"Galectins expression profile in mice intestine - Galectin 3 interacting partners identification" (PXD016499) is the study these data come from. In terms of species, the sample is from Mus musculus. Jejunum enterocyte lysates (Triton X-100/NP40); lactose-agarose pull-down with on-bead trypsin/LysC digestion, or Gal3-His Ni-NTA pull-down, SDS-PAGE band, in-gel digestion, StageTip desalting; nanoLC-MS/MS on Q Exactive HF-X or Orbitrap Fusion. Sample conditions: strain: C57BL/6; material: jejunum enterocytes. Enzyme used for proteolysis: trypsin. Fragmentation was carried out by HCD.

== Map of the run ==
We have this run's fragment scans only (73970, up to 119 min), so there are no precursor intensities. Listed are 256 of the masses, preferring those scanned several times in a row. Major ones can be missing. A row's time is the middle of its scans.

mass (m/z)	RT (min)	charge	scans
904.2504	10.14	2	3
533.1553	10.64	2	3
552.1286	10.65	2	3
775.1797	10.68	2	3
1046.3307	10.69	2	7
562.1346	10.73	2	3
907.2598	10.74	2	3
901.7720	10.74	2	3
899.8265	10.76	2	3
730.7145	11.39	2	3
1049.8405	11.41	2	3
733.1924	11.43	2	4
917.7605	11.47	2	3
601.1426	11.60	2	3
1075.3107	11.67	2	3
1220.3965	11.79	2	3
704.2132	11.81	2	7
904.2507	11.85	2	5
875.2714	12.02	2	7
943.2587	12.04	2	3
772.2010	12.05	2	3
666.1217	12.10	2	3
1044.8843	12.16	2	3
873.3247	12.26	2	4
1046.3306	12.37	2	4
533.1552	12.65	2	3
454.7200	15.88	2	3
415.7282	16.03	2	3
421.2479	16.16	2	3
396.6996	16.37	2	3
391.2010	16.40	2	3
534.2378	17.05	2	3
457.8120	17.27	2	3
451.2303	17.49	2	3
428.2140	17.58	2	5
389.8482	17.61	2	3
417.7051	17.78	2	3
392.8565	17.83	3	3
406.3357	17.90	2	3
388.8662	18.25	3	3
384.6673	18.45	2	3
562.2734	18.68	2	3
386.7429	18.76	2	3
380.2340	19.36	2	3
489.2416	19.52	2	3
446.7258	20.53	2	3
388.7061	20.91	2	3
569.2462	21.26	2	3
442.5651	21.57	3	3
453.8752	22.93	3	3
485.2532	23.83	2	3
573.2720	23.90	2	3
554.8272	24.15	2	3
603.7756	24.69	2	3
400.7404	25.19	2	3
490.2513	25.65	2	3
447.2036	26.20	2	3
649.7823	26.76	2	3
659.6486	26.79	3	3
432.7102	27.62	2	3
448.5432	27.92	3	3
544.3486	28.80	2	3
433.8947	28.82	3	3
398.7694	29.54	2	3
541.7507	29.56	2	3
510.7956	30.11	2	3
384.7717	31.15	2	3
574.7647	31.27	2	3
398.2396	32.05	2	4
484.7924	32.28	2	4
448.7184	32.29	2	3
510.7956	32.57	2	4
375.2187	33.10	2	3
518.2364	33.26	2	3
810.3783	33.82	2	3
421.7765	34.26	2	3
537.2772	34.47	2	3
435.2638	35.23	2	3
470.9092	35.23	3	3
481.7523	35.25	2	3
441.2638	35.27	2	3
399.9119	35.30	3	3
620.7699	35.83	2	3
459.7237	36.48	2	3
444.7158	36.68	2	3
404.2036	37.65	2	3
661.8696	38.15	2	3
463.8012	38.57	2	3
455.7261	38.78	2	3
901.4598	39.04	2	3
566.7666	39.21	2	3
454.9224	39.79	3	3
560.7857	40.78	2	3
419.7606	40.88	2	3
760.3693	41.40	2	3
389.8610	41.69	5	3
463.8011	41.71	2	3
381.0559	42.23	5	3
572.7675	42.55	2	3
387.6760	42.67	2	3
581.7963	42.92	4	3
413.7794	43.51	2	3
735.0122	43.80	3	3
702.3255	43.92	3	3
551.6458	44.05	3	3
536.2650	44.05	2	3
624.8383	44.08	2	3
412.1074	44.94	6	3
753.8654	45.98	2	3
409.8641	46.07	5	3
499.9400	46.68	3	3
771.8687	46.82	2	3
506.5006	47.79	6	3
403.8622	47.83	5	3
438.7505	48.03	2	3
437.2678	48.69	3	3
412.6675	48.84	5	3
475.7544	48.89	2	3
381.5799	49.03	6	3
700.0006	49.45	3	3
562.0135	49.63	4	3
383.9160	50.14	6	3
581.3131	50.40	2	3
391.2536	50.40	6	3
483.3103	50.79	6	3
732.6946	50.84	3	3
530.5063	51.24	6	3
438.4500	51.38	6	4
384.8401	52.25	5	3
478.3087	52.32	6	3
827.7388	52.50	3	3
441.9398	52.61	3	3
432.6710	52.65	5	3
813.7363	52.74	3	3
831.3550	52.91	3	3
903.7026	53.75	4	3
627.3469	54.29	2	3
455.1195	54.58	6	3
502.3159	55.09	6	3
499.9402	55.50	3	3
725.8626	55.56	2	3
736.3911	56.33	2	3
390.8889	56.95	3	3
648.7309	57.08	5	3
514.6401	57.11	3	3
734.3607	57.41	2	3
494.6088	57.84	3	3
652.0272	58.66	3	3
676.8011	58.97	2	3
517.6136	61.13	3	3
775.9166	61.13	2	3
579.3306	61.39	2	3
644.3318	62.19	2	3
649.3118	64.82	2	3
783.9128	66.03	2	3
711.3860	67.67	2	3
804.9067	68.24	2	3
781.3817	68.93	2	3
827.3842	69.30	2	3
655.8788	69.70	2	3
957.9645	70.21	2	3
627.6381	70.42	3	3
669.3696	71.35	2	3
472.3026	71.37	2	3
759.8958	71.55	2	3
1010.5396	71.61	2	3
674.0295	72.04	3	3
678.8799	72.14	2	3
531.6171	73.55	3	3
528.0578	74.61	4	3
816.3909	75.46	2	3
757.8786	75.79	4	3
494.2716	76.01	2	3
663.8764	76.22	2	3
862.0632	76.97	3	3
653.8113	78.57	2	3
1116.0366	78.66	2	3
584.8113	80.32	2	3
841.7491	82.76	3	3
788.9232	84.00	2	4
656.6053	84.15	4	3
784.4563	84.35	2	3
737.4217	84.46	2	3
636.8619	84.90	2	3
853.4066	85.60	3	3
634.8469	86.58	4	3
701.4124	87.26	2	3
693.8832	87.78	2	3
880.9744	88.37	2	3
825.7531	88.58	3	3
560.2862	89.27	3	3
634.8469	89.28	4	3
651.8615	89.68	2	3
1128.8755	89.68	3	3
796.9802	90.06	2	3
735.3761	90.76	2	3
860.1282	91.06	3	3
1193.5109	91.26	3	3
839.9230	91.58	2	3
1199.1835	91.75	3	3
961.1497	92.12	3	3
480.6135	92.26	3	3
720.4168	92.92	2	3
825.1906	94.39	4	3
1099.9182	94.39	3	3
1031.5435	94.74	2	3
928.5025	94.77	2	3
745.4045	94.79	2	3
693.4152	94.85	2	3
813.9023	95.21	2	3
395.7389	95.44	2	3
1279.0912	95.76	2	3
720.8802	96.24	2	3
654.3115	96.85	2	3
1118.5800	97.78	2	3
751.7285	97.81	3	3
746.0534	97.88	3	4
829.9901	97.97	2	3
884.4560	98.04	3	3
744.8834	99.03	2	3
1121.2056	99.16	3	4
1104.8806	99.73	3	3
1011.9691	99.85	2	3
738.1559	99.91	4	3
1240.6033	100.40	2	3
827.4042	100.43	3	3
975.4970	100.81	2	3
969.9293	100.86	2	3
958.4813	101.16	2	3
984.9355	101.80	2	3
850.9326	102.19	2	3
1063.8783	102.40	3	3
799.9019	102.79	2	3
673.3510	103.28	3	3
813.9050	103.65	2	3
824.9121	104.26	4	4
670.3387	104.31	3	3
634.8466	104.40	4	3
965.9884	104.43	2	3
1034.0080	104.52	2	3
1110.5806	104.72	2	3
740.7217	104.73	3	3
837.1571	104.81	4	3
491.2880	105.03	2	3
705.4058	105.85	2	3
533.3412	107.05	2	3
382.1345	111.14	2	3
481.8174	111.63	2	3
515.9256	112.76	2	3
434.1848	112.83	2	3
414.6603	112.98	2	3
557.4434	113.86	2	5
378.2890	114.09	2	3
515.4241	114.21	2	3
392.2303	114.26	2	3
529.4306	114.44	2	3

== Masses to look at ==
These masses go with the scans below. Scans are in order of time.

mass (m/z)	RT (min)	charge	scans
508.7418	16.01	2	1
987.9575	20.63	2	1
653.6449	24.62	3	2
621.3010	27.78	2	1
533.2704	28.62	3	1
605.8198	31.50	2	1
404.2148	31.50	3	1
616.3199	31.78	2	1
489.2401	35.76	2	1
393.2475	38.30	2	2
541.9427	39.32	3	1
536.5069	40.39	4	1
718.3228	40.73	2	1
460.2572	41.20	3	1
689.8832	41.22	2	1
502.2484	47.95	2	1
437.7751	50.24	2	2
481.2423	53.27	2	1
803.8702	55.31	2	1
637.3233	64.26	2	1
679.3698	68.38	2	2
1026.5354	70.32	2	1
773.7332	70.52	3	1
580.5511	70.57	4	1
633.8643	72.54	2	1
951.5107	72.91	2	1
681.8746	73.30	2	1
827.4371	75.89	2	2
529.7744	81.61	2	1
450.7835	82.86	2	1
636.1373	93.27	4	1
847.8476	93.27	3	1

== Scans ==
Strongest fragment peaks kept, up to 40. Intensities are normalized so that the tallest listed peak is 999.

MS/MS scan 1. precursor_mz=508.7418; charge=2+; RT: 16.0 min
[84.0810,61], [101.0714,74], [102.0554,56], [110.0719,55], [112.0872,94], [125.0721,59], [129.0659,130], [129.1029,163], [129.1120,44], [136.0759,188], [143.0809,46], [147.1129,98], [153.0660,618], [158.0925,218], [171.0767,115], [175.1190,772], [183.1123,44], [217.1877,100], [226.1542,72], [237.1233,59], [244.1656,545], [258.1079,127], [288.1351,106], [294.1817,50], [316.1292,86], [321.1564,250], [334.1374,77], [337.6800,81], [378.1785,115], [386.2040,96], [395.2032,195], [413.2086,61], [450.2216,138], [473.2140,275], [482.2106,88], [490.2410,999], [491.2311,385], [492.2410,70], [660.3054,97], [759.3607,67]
Peak labels:
175.1190	y(1)
660.3054	y(5)
129.0659	b(2)
258.1079	b(3)
158.0925	y(1)-NH3
101.0714	a(2)
102.0554	imm(E)
112.0872	imm(R-NH3)
129.1120	imm(R)
ID: GAEVNQNER (strong, 95%)

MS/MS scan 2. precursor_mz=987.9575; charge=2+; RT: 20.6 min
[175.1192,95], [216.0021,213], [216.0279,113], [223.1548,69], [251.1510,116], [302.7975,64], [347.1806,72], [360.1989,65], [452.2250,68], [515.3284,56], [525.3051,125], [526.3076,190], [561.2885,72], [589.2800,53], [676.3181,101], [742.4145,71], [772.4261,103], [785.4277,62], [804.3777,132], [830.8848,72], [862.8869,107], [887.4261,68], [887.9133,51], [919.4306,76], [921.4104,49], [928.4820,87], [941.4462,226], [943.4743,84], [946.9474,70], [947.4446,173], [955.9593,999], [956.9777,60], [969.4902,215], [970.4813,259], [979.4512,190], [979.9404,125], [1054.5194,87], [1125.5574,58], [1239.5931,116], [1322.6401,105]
Peak labels:
175.1192	y(1)
360.1989	y(3)
676.3181	y(6)
804.3777	y(7)
941.4462	y(8)
1054.5194	y(9)
1125.5574	y(10)
1239.5931	y(11)
862.8869	y(15)^2+
919.4306	y(16)^2+
251.1510	b(2)
452.2250	b(4)
589.2800	b(5)
1322.6401	y(12)-CH4SO
830.8848	y(15)-CH4SO^2+
887.4261	y(16)-CH4SO^2+
347.1806	b(3)-H2O
970.4813	b(9)-CH4SO
223.1548	a(2)
561.2885	a(5)
955.9593	precursor-CH4SO^2+
979.4512	precursor-NH3^2+
ID: HLNSHM(ox)NALHQGMQANR (very strong, 99%)

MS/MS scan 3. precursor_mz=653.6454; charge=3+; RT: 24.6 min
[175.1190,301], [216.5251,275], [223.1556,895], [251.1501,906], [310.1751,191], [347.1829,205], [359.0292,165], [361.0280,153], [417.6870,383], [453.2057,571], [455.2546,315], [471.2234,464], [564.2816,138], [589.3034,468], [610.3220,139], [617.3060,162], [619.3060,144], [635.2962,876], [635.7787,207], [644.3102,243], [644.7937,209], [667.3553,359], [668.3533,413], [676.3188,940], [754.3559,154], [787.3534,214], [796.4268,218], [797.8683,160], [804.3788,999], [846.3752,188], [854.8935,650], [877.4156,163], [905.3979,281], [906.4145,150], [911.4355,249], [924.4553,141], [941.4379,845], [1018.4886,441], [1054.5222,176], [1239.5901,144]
Against scan 2, this peptide measures about 15.99 Da lighter. Recurring here: that scan's b(2), y(1), y(6), y(7), y(8), y(9) and y(11). Moved by the same mass, divided by the ion's charge: that scan's y(15)^2+ to 854.8935, y(16)^2+ to 911.4355.
Peak labels:
175.1190	y(1)
676.3188	y(6)
804.3788	y(7)
941.4379	y(8)
471.2234	y(8)^2+
1054.5222	y(9)
1239.5901	y(11)
754.3559	y(13)^2+
797.8683	y(14)^2+
854.8935	y(15)^2+
911.4355	y(16)^2+
251.1501	b(2)
417.6870	b(7)^2+
905.3979	b(8)
453.2057	b(8)^2+
1018.4886	b(9)
787.3534	y(7)-NH3
846.3752	y(15)-NH3^2+
347.1829	b(3)-H2O
223.1556	a(2)
877.4156	a(8)
ID: HLNSHMNALHQGMQANR (very strong, 99%)

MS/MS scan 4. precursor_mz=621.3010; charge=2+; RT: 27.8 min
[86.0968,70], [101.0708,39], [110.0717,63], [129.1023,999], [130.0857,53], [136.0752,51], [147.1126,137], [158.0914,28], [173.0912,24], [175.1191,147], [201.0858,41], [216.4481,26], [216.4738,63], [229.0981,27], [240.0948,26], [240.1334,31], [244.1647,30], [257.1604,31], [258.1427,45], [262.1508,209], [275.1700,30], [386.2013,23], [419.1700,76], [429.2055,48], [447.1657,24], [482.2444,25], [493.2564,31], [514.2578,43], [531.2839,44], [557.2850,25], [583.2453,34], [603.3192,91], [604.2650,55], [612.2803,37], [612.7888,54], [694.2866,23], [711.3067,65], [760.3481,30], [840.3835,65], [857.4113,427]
Peak labels:
147.1126	y(1)
275.1700	y(2)
531.2839	y(4)
760.3481	y(6)
857.4113	y(7)
429.2055	y(7)^2+
493.2564	y(8)^2+
482.2444	b(4)
711.3067	b(6)
129.1023	y(1)-H2O
130.0857	y(1)-NH3
257.1604	y(2)-H2O
258.1427	y(2)-NH3
386.2013	y(3)-NH3
514.2578	y(4)-NH3
840.3835	y(7)-NH3
694.2866	b(6)-NH3
229.0981	a(2)
612.2803	precursor-H2O^2+
612.7888	precursor-NH3^2+
583.2453	internal-PNDQQ
86.0968	imm(L/I)
101.0708	imm(Q)
ID: C(pyrocam)IKPNDQQQK (moderate, 75%)

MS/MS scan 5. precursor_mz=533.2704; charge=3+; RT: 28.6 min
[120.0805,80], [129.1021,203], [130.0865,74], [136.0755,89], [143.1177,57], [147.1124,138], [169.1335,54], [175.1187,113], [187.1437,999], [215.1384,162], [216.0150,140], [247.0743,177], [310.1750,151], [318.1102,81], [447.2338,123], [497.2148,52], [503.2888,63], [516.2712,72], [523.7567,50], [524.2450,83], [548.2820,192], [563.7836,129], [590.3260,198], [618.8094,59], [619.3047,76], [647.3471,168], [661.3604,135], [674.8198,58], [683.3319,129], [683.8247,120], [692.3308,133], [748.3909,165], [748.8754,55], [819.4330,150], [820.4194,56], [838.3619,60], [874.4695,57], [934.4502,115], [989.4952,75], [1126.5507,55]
Peak labels:
147.1124	y(1)
310.1750	y(2)
447.2338	y(3)
548.2820	y(4)
647.3471	y(5)
874.4695	y(7)
989.4952	y(8)
1126.5507	y(9)
563.7836	y(9)^2+
692.3308	y(11)^2+
748.8754	y(12)^2+
215.1384	b(2)
838.3619	b(7)
129.1021	y(1)-H2O
130.0865	y(1)-NH3
618.8094	y(10)-H2O^2+
619.3047	y(10)-NH3^2+
683.3319	y(11)-H2O^2+
683.8247	y(11)-NH3^2+
187.1437	a(2)
136.0755	imm(Y)
ID: TLEQHDNIVTHYK (very strong, 99%)

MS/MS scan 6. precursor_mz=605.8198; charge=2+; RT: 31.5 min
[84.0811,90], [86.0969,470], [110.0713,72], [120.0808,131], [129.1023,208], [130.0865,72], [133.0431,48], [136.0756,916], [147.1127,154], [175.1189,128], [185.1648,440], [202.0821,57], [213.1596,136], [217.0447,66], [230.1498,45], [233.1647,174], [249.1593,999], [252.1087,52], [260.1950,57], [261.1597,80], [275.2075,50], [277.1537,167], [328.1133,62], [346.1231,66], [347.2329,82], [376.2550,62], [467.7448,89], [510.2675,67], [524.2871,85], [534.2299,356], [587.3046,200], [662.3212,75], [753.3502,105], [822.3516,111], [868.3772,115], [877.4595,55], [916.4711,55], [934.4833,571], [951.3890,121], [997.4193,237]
Peak labels:
147.1127	y(1)
275.2075	y(2)
376.2550	y(3)
877.4595	y(8)
934.4833	y(9)
467.7448	y(9)^2+
524.2871	y(10)^2+
277.1537	b(2)
129.1023	y(1)-H2O
130.0865	y(1)-NH3
916.4711	y(9)-H2O
249.1593	a(2)
230.1498	internal-TK
84.0811	imm(K-NH3)
86.0969	imm(L/I)
136.0756	imm(Y)
ID: YLGGTDDLTKK (very strong, 99%)
Apparently also in the isolation window: VIEDNEYTAR/2 at m/z 605.29, with y(1) 175.1189, b(2) 213.1596, y(4) 510.2675, y(6) 753.3502, y(7) 868.3772, y(8) 997.4193

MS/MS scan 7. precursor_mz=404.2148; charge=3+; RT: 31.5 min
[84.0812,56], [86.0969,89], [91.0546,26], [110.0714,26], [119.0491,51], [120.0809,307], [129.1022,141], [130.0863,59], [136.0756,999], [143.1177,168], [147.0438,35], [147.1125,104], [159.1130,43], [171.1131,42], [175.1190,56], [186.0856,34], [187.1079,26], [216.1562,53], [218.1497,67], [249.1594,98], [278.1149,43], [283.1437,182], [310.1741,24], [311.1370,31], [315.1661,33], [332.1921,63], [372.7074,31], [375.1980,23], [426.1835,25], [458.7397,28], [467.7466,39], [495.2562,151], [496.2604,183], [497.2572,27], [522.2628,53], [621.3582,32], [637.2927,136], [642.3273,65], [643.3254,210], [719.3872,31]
Peak labels:
147.1125	y(1)
719.3872	y(6)
467.7466	y(9)^2+
129.1022	y(1)-H2O
130.0863	y(1)-NH3
458.7397	y(9)-H2O^2+
249.1594	a(2)
84.0812	imm(K-NH3)
86.0969	imm(L/I)
136.0756	imm(Y)
ID: YLGGTDDLTKK (strong, 90%)

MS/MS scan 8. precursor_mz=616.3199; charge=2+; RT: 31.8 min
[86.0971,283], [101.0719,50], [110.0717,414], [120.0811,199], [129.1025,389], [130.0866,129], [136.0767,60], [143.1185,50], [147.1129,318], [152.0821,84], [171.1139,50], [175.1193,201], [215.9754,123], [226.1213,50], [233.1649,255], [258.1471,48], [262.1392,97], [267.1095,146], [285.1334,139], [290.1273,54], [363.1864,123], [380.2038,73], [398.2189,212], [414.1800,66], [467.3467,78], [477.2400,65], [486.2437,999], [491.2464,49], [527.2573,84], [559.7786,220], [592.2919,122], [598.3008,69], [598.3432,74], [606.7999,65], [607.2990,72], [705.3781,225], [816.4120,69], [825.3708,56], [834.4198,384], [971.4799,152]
Peak labels:
147.1129	y(1)
262.1392	y(2)
363.1864	y(3)
491.2464	y(4)
592.2919	y(5)
705.3781	y(6)
834.4198	y(7)
971.4799	y(8)
486.2437	y(8)^2+
559.7786	y(9)^2+
398.2189	b(3)
527.2573	b(4)
129.1025	y(1)-H2O
130.0866	y(1)-NH3
816.4120	y(7)-H2O
380.2038	b(3)-H2O
477.2400	b(8)-NH3^2+
233.1649	a(2)
267.1095	internal-HE
285.1334	internal-FH
414.1800	internal-FHE
86.0971	imm(L/I)
101.0719	imm(Q)
110.0717	imm(H)
120.0811	imm(F)
ID: IFHELTQTDK (very strong, 99%)

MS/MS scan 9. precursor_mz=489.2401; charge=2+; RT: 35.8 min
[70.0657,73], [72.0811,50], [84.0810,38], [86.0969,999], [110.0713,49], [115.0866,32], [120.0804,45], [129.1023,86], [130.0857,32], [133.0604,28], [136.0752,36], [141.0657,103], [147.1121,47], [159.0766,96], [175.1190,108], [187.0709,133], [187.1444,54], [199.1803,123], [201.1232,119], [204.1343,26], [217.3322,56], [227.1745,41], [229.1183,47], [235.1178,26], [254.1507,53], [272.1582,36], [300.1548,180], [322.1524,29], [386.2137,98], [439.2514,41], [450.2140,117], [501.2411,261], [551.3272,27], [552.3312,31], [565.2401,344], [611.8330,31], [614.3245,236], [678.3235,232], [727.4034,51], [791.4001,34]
Peak labels:
175.1190	y(1)
322.1524	y(2)
450.2140	y(3)
565.2401	y(4)
678.3235	y(5)
791.4001	y(6)
187.0709	b(2)
300.1548	b(3)
386.2137	y(3)-CH4SO
501.2411	y(4)-CH4SO
614.3245	y(5)-CH4SO
727.4034	y(6)-CH4SO
159.0766	a(2)
272.1582	a(3)
199.1803	internal-IL-CO
201.1232	internal-DI-CO
227.1745	internal-IL
229.1183	internal-DI
86.0969	imm(L/I)
ID: ADILDQM(ox)R (very strong, 99%)

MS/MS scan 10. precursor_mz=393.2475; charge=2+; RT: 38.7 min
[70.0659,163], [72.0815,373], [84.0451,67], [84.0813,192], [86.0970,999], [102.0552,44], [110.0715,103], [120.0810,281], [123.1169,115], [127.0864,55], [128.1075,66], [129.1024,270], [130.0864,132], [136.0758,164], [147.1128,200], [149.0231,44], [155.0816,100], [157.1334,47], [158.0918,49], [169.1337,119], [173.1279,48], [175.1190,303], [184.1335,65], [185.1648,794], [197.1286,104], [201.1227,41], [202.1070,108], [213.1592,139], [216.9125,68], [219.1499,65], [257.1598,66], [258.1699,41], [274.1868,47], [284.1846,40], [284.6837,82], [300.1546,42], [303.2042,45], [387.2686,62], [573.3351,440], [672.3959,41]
Peak labels:
175.1190	y(1)
274.1868	y(2)
387.2686	y(3)
573.3351	y(5)
672.3959	y(6)
213.1592	b(2)
158.0918	y(1)-NH3
257.1598	y(2)-NH3
185.1648	a(2)
300.1546	internal-GEI
72.0815	imm(V)
84.0451	imm(E-H2O)
86.0970	imm(L/I)
102.0552	imm(E)
ID: LVGEIVR (strong, 95%)

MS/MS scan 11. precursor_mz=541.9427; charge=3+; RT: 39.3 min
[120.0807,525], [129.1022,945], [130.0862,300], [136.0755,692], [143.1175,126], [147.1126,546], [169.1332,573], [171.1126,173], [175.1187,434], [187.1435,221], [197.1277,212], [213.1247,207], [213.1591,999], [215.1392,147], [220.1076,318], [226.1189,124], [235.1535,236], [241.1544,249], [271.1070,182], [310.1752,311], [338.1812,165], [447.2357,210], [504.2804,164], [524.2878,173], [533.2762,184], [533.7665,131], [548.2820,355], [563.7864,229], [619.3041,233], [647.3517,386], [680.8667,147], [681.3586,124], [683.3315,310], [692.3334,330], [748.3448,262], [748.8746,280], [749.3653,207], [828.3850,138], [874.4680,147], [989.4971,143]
Compared with scan 5, the neutral mass is about 26.02 Da heavier. Shared peaks include scan 5's y(3), y(4), y(5), y(7), y(8), y(9)^2+, y(11)^2+ and y(12)^2+. Moved by the same mass: scan 5's b(2) to 241.1544.
Peak labels:
147.1126	y(1)
310.1752	y(2)
447.2357	y(3)
548.2820	y(4)
647.3517	y(5)
874.4680	y(7)
989.4971	y(8)
563.7864	y(9)^2+
692.3334	y(11)^2+
748.8746	y(12)^2+
241.1544	b(2)
129.1022	y(1)-H2O
130.0862	y(1)-NH3
619.3041	y(10)-NH3^2+
683.3315	y(11)-H2O^2+
213.1591	a(2)
338.1812	internal-VTH
136.0755	imm(Y)
ID: (+26)-TLEQHDNIVTHYK (moderate, 80%)

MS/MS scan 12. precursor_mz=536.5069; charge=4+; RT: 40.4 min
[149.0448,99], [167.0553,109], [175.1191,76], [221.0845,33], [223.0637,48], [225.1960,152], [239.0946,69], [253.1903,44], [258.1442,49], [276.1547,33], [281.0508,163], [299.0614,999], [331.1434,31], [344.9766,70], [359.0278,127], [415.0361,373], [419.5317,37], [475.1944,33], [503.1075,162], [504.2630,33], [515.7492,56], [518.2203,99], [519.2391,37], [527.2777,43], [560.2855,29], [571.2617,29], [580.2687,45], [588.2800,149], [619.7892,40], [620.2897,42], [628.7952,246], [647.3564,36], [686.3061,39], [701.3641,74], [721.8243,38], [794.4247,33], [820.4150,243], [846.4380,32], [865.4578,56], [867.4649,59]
Peak labels:
515.7492	y(8)^2+
580.2687	y(9)^2+
628.7952	y(10)^2+
419.5317	y(10)^3+
686.3061	y(11)^2+
721.8243	y(12)^2+
258.1442	b(2)
475.1944	b(4)
588.2800	b(5)
701.3641	b(6)
619.7892	y(10)-H2O^2+
560.2855	a(5)
331.1434	internal-C(cam)GI
620.2897	y(10)-H2O^2+ isotope
ID: KEC(cam)GILADPEGPFREC(cam)HK (strong, 90%)

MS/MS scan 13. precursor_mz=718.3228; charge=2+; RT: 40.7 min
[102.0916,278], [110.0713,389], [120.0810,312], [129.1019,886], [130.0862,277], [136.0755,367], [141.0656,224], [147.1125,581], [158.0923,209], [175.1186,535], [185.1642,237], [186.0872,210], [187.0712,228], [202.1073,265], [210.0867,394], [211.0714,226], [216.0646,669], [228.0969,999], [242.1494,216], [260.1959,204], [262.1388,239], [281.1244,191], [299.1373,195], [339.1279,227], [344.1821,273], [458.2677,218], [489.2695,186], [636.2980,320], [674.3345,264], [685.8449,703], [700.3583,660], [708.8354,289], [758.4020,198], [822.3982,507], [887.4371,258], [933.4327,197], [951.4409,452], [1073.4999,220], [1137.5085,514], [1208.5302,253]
Peak labels:
147.1125	y(1)
262.1388	y(2)
489.2695	y(4)
636.2980	y(5)
822.3982	y(7)
951.4409	y(8)
1137.5085	y(10)
1208.5302	y(11)
228.0969	b(2)
299.1373	b(3)
129.1019	y(1)-H2O
130.0862	y(1)-NH3
758.4020	y(7)-CH4SO
887.4371	y(8)-CH4SO
933.4327	y(8)-H2O
1073.4999	y(10)-CH4SO
210.0867	b(2)-H2O
211.0714	b(2)-NH3
281.1244	b(3)-H2O
339.1279	b(4)-NH3
158.0923	internal-NA-CO
186.0872	internal-NA
187.0712	internal-GE
ID: (ac)-ANAGEESVM(ox)NLDK (weak, 60%)

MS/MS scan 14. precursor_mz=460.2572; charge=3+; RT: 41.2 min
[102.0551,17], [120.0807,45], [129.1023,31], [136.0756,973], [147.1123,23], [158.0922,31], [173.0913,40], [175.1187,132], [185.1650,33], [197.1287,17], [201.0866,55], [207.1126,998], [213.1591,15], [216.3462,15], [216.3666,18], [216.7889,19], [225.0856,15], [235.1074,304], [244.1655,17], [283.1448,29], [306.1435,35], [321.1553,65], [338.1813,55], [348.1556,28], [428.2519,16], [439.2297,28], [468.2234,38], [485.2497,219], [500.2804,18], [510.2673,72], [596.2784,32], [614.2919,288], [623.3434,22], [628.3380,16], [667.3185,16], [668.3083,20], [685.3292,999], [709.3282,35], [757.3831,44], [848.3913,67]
Peak labels:
147.1123	y(1)
129.1023	y(1)-H2O
102.0551	imm(E)
120.0807	imm(F)
ID: QLVVTATDKFEK (weak, 60%)
Apparently also in the isolation window: AYAEFYR/2 at m/z 460.22, with y(1) 175.1187, b(2) 235.1074, b(3) 306.1435, y(2) 338.1813, y(3) 485.2497, y(4) 614.2919, y(5) 685.3292, y(6) 848.3913

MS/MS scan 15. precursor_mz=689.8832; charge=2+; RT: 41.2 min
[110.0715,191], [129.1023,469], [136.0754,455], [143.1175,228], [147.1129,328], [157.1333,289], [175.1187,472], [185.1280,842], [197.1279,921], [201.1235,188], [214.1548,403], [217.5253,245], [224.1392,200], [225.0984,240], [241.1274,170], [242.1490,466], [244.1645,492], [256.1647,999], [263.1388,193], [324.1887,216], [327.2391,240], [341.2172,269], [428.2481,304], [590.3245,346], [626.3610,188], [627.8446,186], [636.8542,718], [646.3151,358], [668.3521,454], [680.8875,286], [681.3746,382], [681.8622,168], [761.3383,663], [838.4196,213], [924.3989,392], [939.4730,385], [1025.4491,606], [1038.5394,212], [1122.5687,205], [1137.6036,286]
Peak labels:
147.1129	y(1)
838.4196	y(7)
939.4730	y(8)
1038.5394	y(9)
1137.6036	y(10)
242.1490	b(2)
341.2172	b(3)
129.1023	y(1)-H2O
224.1392	b(2)-H2O
324.1887	b(3)-NH3
214.1548	a(2)
681.3746	precursor-NH3^2+
ID: QLVVTATDKFEK (strong, 90%)

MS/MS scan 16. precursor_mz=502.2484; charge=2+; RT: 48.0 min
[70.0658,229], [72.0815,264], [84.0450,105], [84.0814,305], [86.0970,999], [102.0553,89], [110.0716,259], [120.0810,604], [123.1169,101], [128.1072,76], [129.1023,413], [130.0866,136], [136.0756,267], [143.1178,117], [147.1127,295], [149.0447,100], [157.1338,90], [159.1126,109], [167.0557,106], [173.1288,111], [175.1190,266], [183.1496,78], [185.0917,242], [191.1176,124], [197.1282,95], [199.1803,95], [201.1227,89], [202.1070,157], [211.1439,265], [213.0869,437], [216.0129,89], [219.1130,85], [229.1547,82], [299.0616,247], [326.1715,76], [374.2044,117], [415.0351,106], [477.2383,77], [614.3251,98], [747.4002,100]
Peak labels: none
ID: unknown

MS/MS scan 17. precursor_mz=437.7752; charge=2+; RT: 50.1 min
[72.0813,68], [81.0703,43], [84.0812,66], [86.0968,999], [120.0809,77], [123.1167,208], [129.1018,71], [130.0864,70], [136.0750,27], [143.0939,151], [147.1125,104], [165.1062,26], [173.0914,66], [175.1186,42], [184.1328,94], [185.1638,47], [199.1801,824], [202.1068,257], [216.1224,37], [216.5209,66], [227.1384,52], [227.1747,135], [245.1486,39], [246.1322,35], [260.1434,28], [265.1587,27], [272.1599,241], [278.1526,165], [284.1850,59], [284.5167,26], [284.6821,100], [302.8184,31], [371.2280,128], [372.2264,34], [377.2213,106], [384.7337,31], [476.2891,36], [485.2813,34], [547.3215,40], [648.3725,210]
Peak labels:
147.1125	y(1)
278.1526	y(2)
377.2213	y(3)
476.2891	y(4)
547.3215	y(5)
648.3725	y(6)
227.1747	b(2)
129.1018	y(1)-H2O
130.0864	y(1)-NH3
260.1434	y(2)-H2O
372.2264	y(7)-H2O^2+
199.1801	a(2)
173.0914	internal-TA
272.1599	internal-TAV
371.2280	internal-TAVV
72.0813	imm(V)
84.0812	imm(K-NH3)
86.0968	imm(L/I)
ID: LITAVVMK (very strong, 99%)

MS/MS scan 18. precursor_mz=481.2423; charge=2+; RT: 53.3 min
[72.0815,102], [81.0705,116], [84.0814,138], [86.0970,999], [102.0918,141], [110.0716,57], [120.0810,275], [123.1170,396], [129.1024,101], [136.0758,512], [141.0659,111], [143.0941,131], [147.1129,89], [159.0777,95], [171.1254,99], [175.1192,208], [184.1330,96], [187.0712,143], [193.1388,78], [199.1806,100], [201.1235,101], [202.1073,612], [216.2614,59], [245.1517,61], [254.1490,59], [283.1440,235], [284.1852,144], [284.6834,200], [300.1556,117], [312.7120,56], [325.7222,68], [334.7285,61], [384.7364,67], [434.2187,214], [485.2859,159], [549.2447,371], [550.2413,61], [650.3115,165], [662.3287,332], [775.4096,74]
Relative to scan 9, the neutral mass is about 16.00 Da lighter. The peaks in common include that scan's b(2), b(3) and y(1). Shifted by that mass: scan 9's y(3) to 434.2187, y(4) to 549.2447, y(5) to 662.3287, y(6) to 775.4096.
Peak labels:
175.1192	y(1)
434.2187	y(3)
549.2447	y(4)
662.3287	y(5)
775.4096	y(6)
187.0712	b(2)
300.1556	b(3)
159.0777	a(2)
86.0970	imm(L/I)
ID: ADILDQMR (very strong, 99%)

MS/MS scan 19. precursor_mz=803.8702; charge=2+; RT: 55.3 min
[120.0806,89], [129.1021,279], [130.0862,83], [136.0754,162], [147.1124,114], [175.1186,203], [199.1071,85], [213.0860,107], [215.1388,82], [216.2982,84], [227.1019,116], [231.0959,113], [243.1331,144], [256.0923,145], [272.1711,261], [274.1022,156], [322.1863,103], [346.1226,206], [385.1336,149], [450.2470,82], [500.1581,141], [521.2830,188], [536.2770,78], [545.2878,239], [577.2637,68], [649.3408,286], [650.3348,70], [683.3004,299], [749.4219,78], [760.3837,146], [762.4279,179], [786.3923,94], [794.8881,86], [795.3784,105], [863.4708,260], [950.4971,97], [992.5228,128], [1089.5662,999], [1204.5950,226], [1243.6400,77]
Peak labels:
175.1186	y(1)
322.1863	y(2)
450.2470	y(3)
521.2830	y(4)
649.3408	y(5)
762.4279	y(6)
863.4708	y(7)
992.5228	y(8)
1089.5662	y(9)
545.2878	y(9)^2+
1204.5950	y(10)
274.1022	b(3)
536.2770	y(9)-H2O^2+
256.0923	b(3)-H2O
385.1336	b(4)-H2O
500.1581	b(5)-H2O
199.1071	internal-PE-CO
213.0860	internal-DP
215.1388	internal-TL
227.1019	internal-PE
231.0959	internal-TE
346.1226	internal-DTE
120.0806	imm(F)
ID: GDTEDPETLQAQFR (very strong, 99%)

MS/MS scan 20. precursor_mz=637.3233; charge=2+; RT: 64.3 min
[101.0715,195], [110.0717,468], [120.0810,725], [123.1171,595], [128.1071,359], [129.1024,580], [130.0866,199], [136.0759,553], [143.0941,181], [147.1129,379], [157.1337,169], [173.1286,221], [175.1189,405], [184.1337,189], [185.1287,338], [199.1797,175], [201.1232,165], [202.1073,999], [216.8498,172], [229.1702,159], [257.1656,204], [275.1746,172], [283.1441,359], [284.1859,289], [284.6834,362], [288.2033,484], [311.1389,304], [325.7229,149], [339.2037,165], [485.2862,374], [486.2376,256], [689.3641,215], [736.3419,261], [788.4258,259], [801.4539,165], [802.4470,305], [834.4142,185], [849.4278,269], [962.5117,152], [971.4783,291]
Peak labels: none
ID: unknown

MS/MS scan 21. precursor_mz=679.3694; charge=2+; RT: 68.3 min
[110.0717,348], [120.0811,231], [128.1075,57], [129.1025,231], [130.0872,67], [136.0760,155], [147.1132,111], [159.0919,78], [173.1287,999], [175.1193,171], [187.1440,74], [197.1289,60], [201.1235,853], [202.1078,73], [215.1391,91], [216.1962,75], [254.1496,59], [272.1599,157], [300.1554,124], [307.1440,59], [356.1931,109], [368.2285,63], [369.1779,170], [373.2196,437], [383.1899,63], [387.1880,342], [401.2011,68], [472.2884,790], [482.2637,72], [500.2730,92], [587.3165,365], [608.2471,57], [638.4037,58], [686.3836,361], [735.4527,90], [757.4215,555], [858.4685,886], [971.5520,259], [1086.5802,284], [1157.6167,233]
Peak labels:
175.1193	y(1)
373.2196	y(3)
472.2884	y(4)
587.3165	y(5)
686.3836	y(6)
757.4215	y(7)
858.4685	y(8)
971.5520	y(9)
1086.5802	y(10)
1157.6167	y(11)
201.1235	b(2)
272.1599	b(3)
387.1880	b(4)
500.2730	b(5)
356.1931	y(3)-NH3
254.1496	b(3)-H2O
369.1779	b(4)-H2O
482.2637	b(5)-H2O
173.1287	a(2)
187.1440	internal-LT-CO
197.1289	internal-VP
215.1391	internal-LT
300.1554	internal-LAD
401.2011	internal-ADLT
ID: SLADLTAVDVPTR (very strong, 99%)

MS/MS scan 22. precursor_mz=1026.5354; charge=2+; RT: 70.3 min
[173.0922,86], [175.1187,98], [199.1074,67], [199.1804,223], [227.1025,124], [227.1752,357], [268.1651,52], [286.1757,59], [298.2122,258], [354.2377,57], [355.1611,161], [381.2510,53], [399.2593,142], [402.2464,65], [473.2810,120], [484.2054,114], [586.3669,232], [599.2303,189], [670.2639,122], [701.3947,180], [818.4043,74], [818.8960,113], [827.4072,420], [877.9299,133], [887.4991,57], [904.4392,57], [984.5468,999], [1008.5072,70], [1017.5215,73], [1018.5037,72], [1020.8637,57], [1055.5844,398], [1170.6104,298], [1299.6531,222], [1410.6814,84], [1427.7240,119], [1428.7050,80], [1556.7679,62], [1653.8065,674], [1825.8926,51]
Peak labels: none
ID: not identified

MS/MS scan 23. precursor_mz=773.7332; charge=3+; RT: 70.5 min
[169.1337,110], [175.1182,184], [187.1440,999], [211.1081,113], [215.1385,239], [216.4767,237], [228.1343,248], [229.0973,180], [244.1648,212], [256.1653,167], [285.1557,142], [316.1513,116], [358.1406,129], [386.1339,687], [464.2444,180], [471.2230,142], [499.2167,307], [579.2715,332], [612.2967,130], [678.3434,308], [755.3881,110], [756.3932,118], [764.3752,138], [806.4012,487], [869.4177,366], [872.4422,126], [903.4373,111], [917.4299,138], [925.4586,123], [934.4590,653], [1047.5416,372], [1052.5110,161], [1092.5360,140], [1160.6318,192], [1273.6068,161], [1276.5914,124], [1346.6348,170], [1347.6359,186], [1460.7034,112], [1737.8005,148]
Peak labels:
175.1182	y(1)
1273.6068	y(10)
869.4177	y(14)^2+
228.1343	b(2)
285.1557	b(3)
1160.6318	b(11)
211.1081	b(2)-NH3
ID: VQGVVVPMVHNGYGFFYHIR (strong, 90%)

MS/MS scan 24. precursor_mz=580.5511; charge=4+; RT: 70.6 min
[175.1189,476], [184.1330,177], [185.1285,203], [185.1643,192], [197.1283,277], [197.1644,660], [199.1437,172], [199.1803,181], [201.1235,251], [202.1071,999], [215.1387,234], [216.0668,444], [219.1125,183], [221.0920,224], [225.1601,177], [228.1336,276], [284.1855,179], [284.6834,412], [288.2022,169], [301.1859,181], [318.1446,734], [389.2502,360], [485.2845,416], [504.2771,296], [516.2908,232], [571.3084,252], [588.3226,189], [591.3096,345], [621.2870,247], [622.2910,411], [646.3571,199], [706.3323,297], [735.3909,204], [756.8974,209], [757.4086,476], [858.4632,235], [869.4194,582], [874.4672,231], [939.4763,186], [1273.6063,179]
Same neutral mass as scan 23, at another charge and at about the same time. Shared peaks include that scan's b(2), y(1), y(10) and y(14)^2+.
Peak labels:
175.1189	y(1)
288.2022	y(2)
588.3226	y(4)
735.3909	y(5)
939.4763	y(7)
1273.6063	y(10)
869.4194	y(14)^2+
228.1336	b(2)
ID: VQGVVVPMVHNGYGFFYHIR (strong, 90%)

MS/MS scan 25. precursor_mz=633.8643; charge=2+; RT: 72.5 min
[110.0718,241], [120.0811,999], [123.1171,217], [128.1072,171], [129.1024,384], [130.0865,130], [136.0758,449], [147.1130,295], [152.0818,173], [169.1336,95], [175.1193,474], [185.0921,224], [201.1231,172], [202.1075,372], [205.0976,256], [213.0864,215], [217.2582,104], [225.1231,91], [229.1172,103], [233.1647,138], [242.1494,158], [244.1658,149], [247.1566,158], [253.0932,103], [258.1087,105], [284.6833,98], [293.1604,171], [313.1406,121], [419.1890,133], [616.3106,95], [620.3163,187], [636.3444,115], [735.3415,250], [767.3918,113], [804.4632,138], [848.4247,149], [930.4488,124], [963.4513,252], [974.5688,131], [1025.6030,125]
Peak labels:
147.1130	y(1)
804.4632	y(7)
974.5688	y(9)
293.1604	b(2)
129.1024	y(1)-H2O
130.0865	y(1)-NH3
152.0818	a(1)
110.0718	imm(H)
120.0811	imm(F)
ID: (ac)-HLGLPVFNTVK (very weak, 35%)

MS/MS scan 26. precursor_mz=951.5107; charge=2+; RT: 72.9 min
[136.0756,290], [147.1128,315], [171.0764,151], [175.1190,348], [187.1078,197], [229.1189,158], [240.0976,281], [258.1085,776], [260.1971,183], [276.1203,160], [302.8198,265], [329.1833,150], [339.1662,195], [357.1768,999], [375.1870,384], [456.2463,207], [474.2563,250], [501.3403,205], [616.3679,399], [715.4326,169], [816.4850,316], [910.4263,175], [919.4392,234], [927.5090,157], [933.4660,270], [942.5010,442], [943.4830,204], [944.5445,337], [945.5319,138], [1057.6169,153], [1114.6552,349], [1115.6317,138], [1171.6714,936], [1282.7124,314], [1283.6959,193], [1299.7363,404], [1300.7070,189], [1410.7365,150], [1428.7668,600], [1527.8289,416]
Peak labels:
147.1128	y(1)
260.1971	y(2)
501.3403	y(4)
616.3679	y(5)
715.4326	y(6)
816.4850	y(7)
944.5445	y(8)
1057.6169	y(9)
1114.6552	y(10)
1171.6714	y(11)
1299.7363	y(12)
1428.7668	y(13)
1527.8289	y(14)
276.1203	b(3)
375.1870	b(4)
474.2563	b(5)
927.5090	y(8)-NH3
1282.7124	y(12)-NH3
171.0764	b(2)-H2O
258.1085	b(3)-H2O
357.1768	b(4)-H2O
456.2463	b(5)-H2O
942.5010	precursor-H2O^2+
187.1078	internal-SV
229.1189	internal-VE
329.1833	internal-QTV
ID: STSVVEQGGIQTVDQLIK (very strong, 99%)

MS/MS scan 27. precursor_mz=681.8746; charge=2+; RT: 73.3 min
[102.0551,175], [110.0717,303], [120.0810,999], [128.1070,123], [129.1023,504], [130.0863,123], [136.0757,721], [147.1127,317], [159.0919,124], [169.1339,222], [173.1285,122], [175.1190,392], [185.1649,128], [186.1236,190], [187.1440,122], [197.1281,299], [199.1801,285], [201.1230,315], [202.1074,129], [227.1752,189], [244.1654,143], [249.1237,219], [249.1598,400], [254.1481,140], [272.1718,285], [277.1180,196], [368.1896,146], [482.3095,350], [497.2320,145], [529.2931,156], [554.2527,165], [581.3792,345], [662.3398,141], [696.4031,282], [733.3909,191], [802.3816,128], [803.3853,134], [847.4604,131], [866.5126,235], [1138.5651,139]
Peak labels:
175.1190	y(1)
272.1718	y(2)
482.3095	y(4)
581.3792	y(5)
696.4031	y(6)
866.5126	y(8)
197.1281	b(2)
254.1481	b(3)
368.1896	b(4)
497.2320	b(5)
554.2527	b(6)
169.1339	a(2)
102.0551	imm(E)
ID: (+26)-IGGNEGIDVPIPR (strong, 90%)

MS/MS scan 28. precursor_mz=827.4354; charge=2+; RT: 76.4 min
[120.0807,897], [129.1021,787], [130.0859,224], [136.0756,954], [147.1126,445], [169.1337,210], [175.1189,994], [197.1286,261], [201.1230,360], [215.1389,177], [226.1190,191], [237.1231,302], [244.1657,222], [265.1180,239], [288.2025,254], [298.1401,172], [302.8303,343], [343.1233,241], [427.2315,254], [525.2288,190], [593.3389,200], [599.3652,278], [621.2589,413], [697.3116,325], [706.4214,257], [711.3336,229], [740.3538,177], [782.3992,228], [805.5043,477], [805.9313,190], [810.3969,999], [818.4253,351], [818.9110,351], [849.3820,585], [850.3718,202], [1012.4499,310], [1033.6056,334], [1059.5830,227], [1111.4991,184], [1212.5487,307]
Peak labels:
175.1189	y(1)
593.3389	y(5)
706.4214	y(6)
805.5043	y(7)
1033.6056	y(9)
621.2589	b(5)
849.3820	b(7)
818.4253	precursor-H2O^2+
818.9110	precursor-NH3^2+
197.1286	internal-LT-H2O
215.1389	internal-LT
120.0807	imm(F)
136.0756	imm(Y)
ID: YGREDLDVLGLTFR (strong, 90%)

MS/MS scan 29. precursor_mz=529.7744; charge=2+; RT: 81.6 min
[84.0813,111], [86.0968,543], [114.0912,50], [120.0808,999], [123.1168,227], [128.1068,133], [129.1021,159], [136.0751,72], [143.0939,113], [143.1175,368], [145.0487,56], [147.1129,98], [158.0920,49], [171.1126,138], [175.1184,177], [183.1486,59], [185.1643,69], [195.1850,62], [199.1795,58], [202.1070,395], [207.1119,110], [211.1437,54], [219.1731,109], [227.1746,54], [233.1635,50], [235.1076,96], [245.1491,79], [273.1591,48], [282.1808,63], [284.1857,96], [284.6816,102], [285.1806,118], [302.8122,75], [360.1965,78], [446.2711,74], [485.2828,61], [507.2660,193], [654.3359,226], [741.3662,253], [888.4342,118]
Peak labels:
175.1184	y(1)
360.1965	y(3)
507.2660	y(4)
654.3359	y(5)
741.3662	y(6)
888.4342	y(7)
171.1126	b(2)
158.0920	y(1)-NH3
143.1175	a(2)
207.1119	internal-FS-CO
235.1076	internal-FS
86.0968	imm(L/I)
120.0808	imm(F)
ID: GLFSFFQGR (very strong, 99%)

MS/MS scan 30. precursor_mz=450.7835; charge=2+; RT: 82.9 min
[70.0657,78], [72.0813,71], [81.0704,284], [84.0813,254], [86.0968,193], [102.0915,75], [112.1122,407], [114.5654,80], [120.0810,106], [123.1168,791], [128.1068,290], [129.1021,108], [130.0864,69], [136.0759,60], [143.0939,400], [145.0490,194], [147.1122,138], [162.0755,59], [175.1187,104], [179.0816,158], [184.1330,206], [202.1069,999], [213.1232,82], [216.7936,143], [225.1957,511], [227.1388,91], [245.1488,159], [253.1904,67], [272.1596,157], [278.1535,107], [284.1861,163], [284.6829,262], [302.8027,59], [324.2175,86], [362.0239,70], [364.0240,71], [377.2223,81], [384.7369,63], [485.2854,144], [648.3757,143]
Relative to scan 17, this peptide measures about 26.02 Da heavier. Shared peaks include scan 17's y(1), y(2), y(3) and y(6). Shifted by that mass: that scan's b(2) to 253.1904.
Peak labels:
147.1122	y(1)
278.1535	y(2)
377.2223	y(3)
648.3757	y(6)
253.1904	b(2)
129.1021	y(1)-H2O
130.0864	y(1)-NH3
112.1122	a(1)
225.1957	a(2)
272.1596	internal-TAV
72.0813	imm(V)
84.0813	imm(K-NH3)
86.0968	imm(L/I)
ID: (+26)-LITAVVMK (moderate, 65%)

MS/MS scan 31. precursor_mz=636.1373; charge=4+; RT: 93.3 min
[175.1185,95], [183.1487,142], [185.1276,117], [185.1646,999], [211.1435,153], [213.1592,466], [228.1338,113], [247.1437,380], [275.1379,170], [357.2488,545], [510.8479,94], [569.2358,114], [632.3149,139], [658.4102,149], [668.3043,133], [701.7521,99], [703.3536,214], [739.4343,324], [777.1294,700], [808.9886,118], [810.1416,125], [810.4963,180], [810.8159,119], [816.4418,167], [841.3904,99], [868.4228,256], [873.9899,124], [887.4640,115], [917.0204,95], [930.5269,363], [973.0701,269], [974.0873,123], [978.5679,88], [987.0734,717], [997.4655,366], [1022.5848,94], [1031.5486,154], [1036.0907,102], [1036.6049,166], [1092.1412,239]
Peak labels:
357.2488	y(3)
510.8479	y(9)^2+
658.4102	y(17)^3+
739.4343	y(19)^3+
777.1294	y(20)^3+
810.1416	y(21)^3+
213.1592	b(2)
1036.6049	b(18)^2+
185.1646	a(2)
ID: LVINEPNRLPLFDAIRPLIPLK (strong, 90%)

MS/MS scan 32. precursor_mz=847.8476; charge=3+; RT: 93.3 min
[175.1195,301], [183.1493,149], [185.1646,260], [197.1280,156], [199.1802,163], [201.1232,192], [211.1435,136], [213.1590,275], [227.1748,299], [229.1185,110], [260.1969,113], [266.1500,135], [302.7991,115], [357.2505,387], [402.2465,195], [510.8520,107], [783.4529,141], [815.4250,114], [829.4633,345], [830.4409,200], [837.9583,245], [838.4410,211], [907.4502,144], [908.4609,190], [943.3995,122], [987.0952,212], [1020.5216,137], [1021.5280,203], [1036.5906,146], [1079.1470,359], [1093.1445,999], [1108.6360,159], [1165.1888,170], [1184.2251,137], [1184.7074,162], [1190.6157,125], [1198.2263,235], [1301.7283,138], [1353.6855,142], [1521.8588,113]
The same neutral mass as scan 31, in a different charge state and at about the same time. The peaks in common include scan 31's b(2), b(18)^2+, y(3) and y(9)^2+.
Peak labels:
260.1969	y(2)
357.2505	y(3)
510.8520	y(9)^2+
987.0952	y(17)^2+
1108.6360	y(19)^2+
1165.1888	y(20)^2+
213.1590	b(2)
1521.8588	b(13)
1036.5906	b(18)^2+
1093.1445	b(19)^2+
1198.2263	b(21)^2+
185.1646	a(2)
ID: LVINEPNRLPLFDAIRPLIPLK (strong, 90%)

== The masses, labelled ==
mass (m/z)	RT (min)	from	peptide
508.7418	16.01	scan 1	GAEVNQNER
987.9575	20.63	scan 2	HLNSHM(ox)NALHQGMQANR
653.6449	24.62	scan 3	HLNSHMNALHQGMQANR
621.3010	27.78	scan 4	C(pyrocam)IKPNDQQQK (uncertain)
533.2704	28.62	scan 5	TLEQHDNIVTHYK
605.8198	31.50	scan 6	YLGGTDDLTKK
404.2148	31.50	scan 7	YLGGTDDLTKK
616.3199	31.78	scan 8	IFHELTQTDK
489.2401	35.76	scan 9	ADILDQM(ox)R
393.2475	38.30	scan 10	LVGEIVR
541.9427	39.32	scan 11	(+26)-TLEQHDNIVTHYK (uncertain)
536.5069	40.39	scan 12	KEC(cam)GILADPEGPFREC(cam)HK
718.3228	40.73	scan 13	(ac)-ANAGEESVM(ox)NLDK (uncertain)
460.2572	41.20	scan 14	QLVVTATDKFEK (uncertain)
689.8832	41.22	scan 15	QLVVTATDKFEK
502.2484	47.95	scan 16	unknown
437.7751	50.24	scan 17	LITAVVMK
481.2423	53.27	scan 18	ADILDQMR
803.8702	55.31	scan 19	GDTEDPETLQAQFR
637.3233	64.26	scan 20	unknown
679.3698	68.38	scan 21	SLADLTAVDVPTR
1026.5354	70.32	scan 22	unknown
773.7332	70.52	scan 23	VQGVVVPMVHNGYGFFYHIR
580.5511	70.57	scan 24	VQGVVVPMVHNGYGFFYHIR
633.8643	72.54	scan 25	(ac)-HLGLPVFNTVK (only a guess)
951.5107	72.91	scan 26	STSVVEQGGIQTVDQLIK
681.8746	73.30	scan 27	(+26)-IGGNEGIDVPIPR
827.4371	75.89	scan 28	YGREDLDVLGLTFR
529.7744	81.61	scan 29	GLFSFFQGR
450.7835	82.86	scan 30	(+26)-LITAVVMK (uncertain)
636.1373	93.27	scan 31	LVINEPNRLPLFDAIRPLIPLK
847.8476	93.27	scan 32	LVINEPNRLPLFDAIRPLIPLK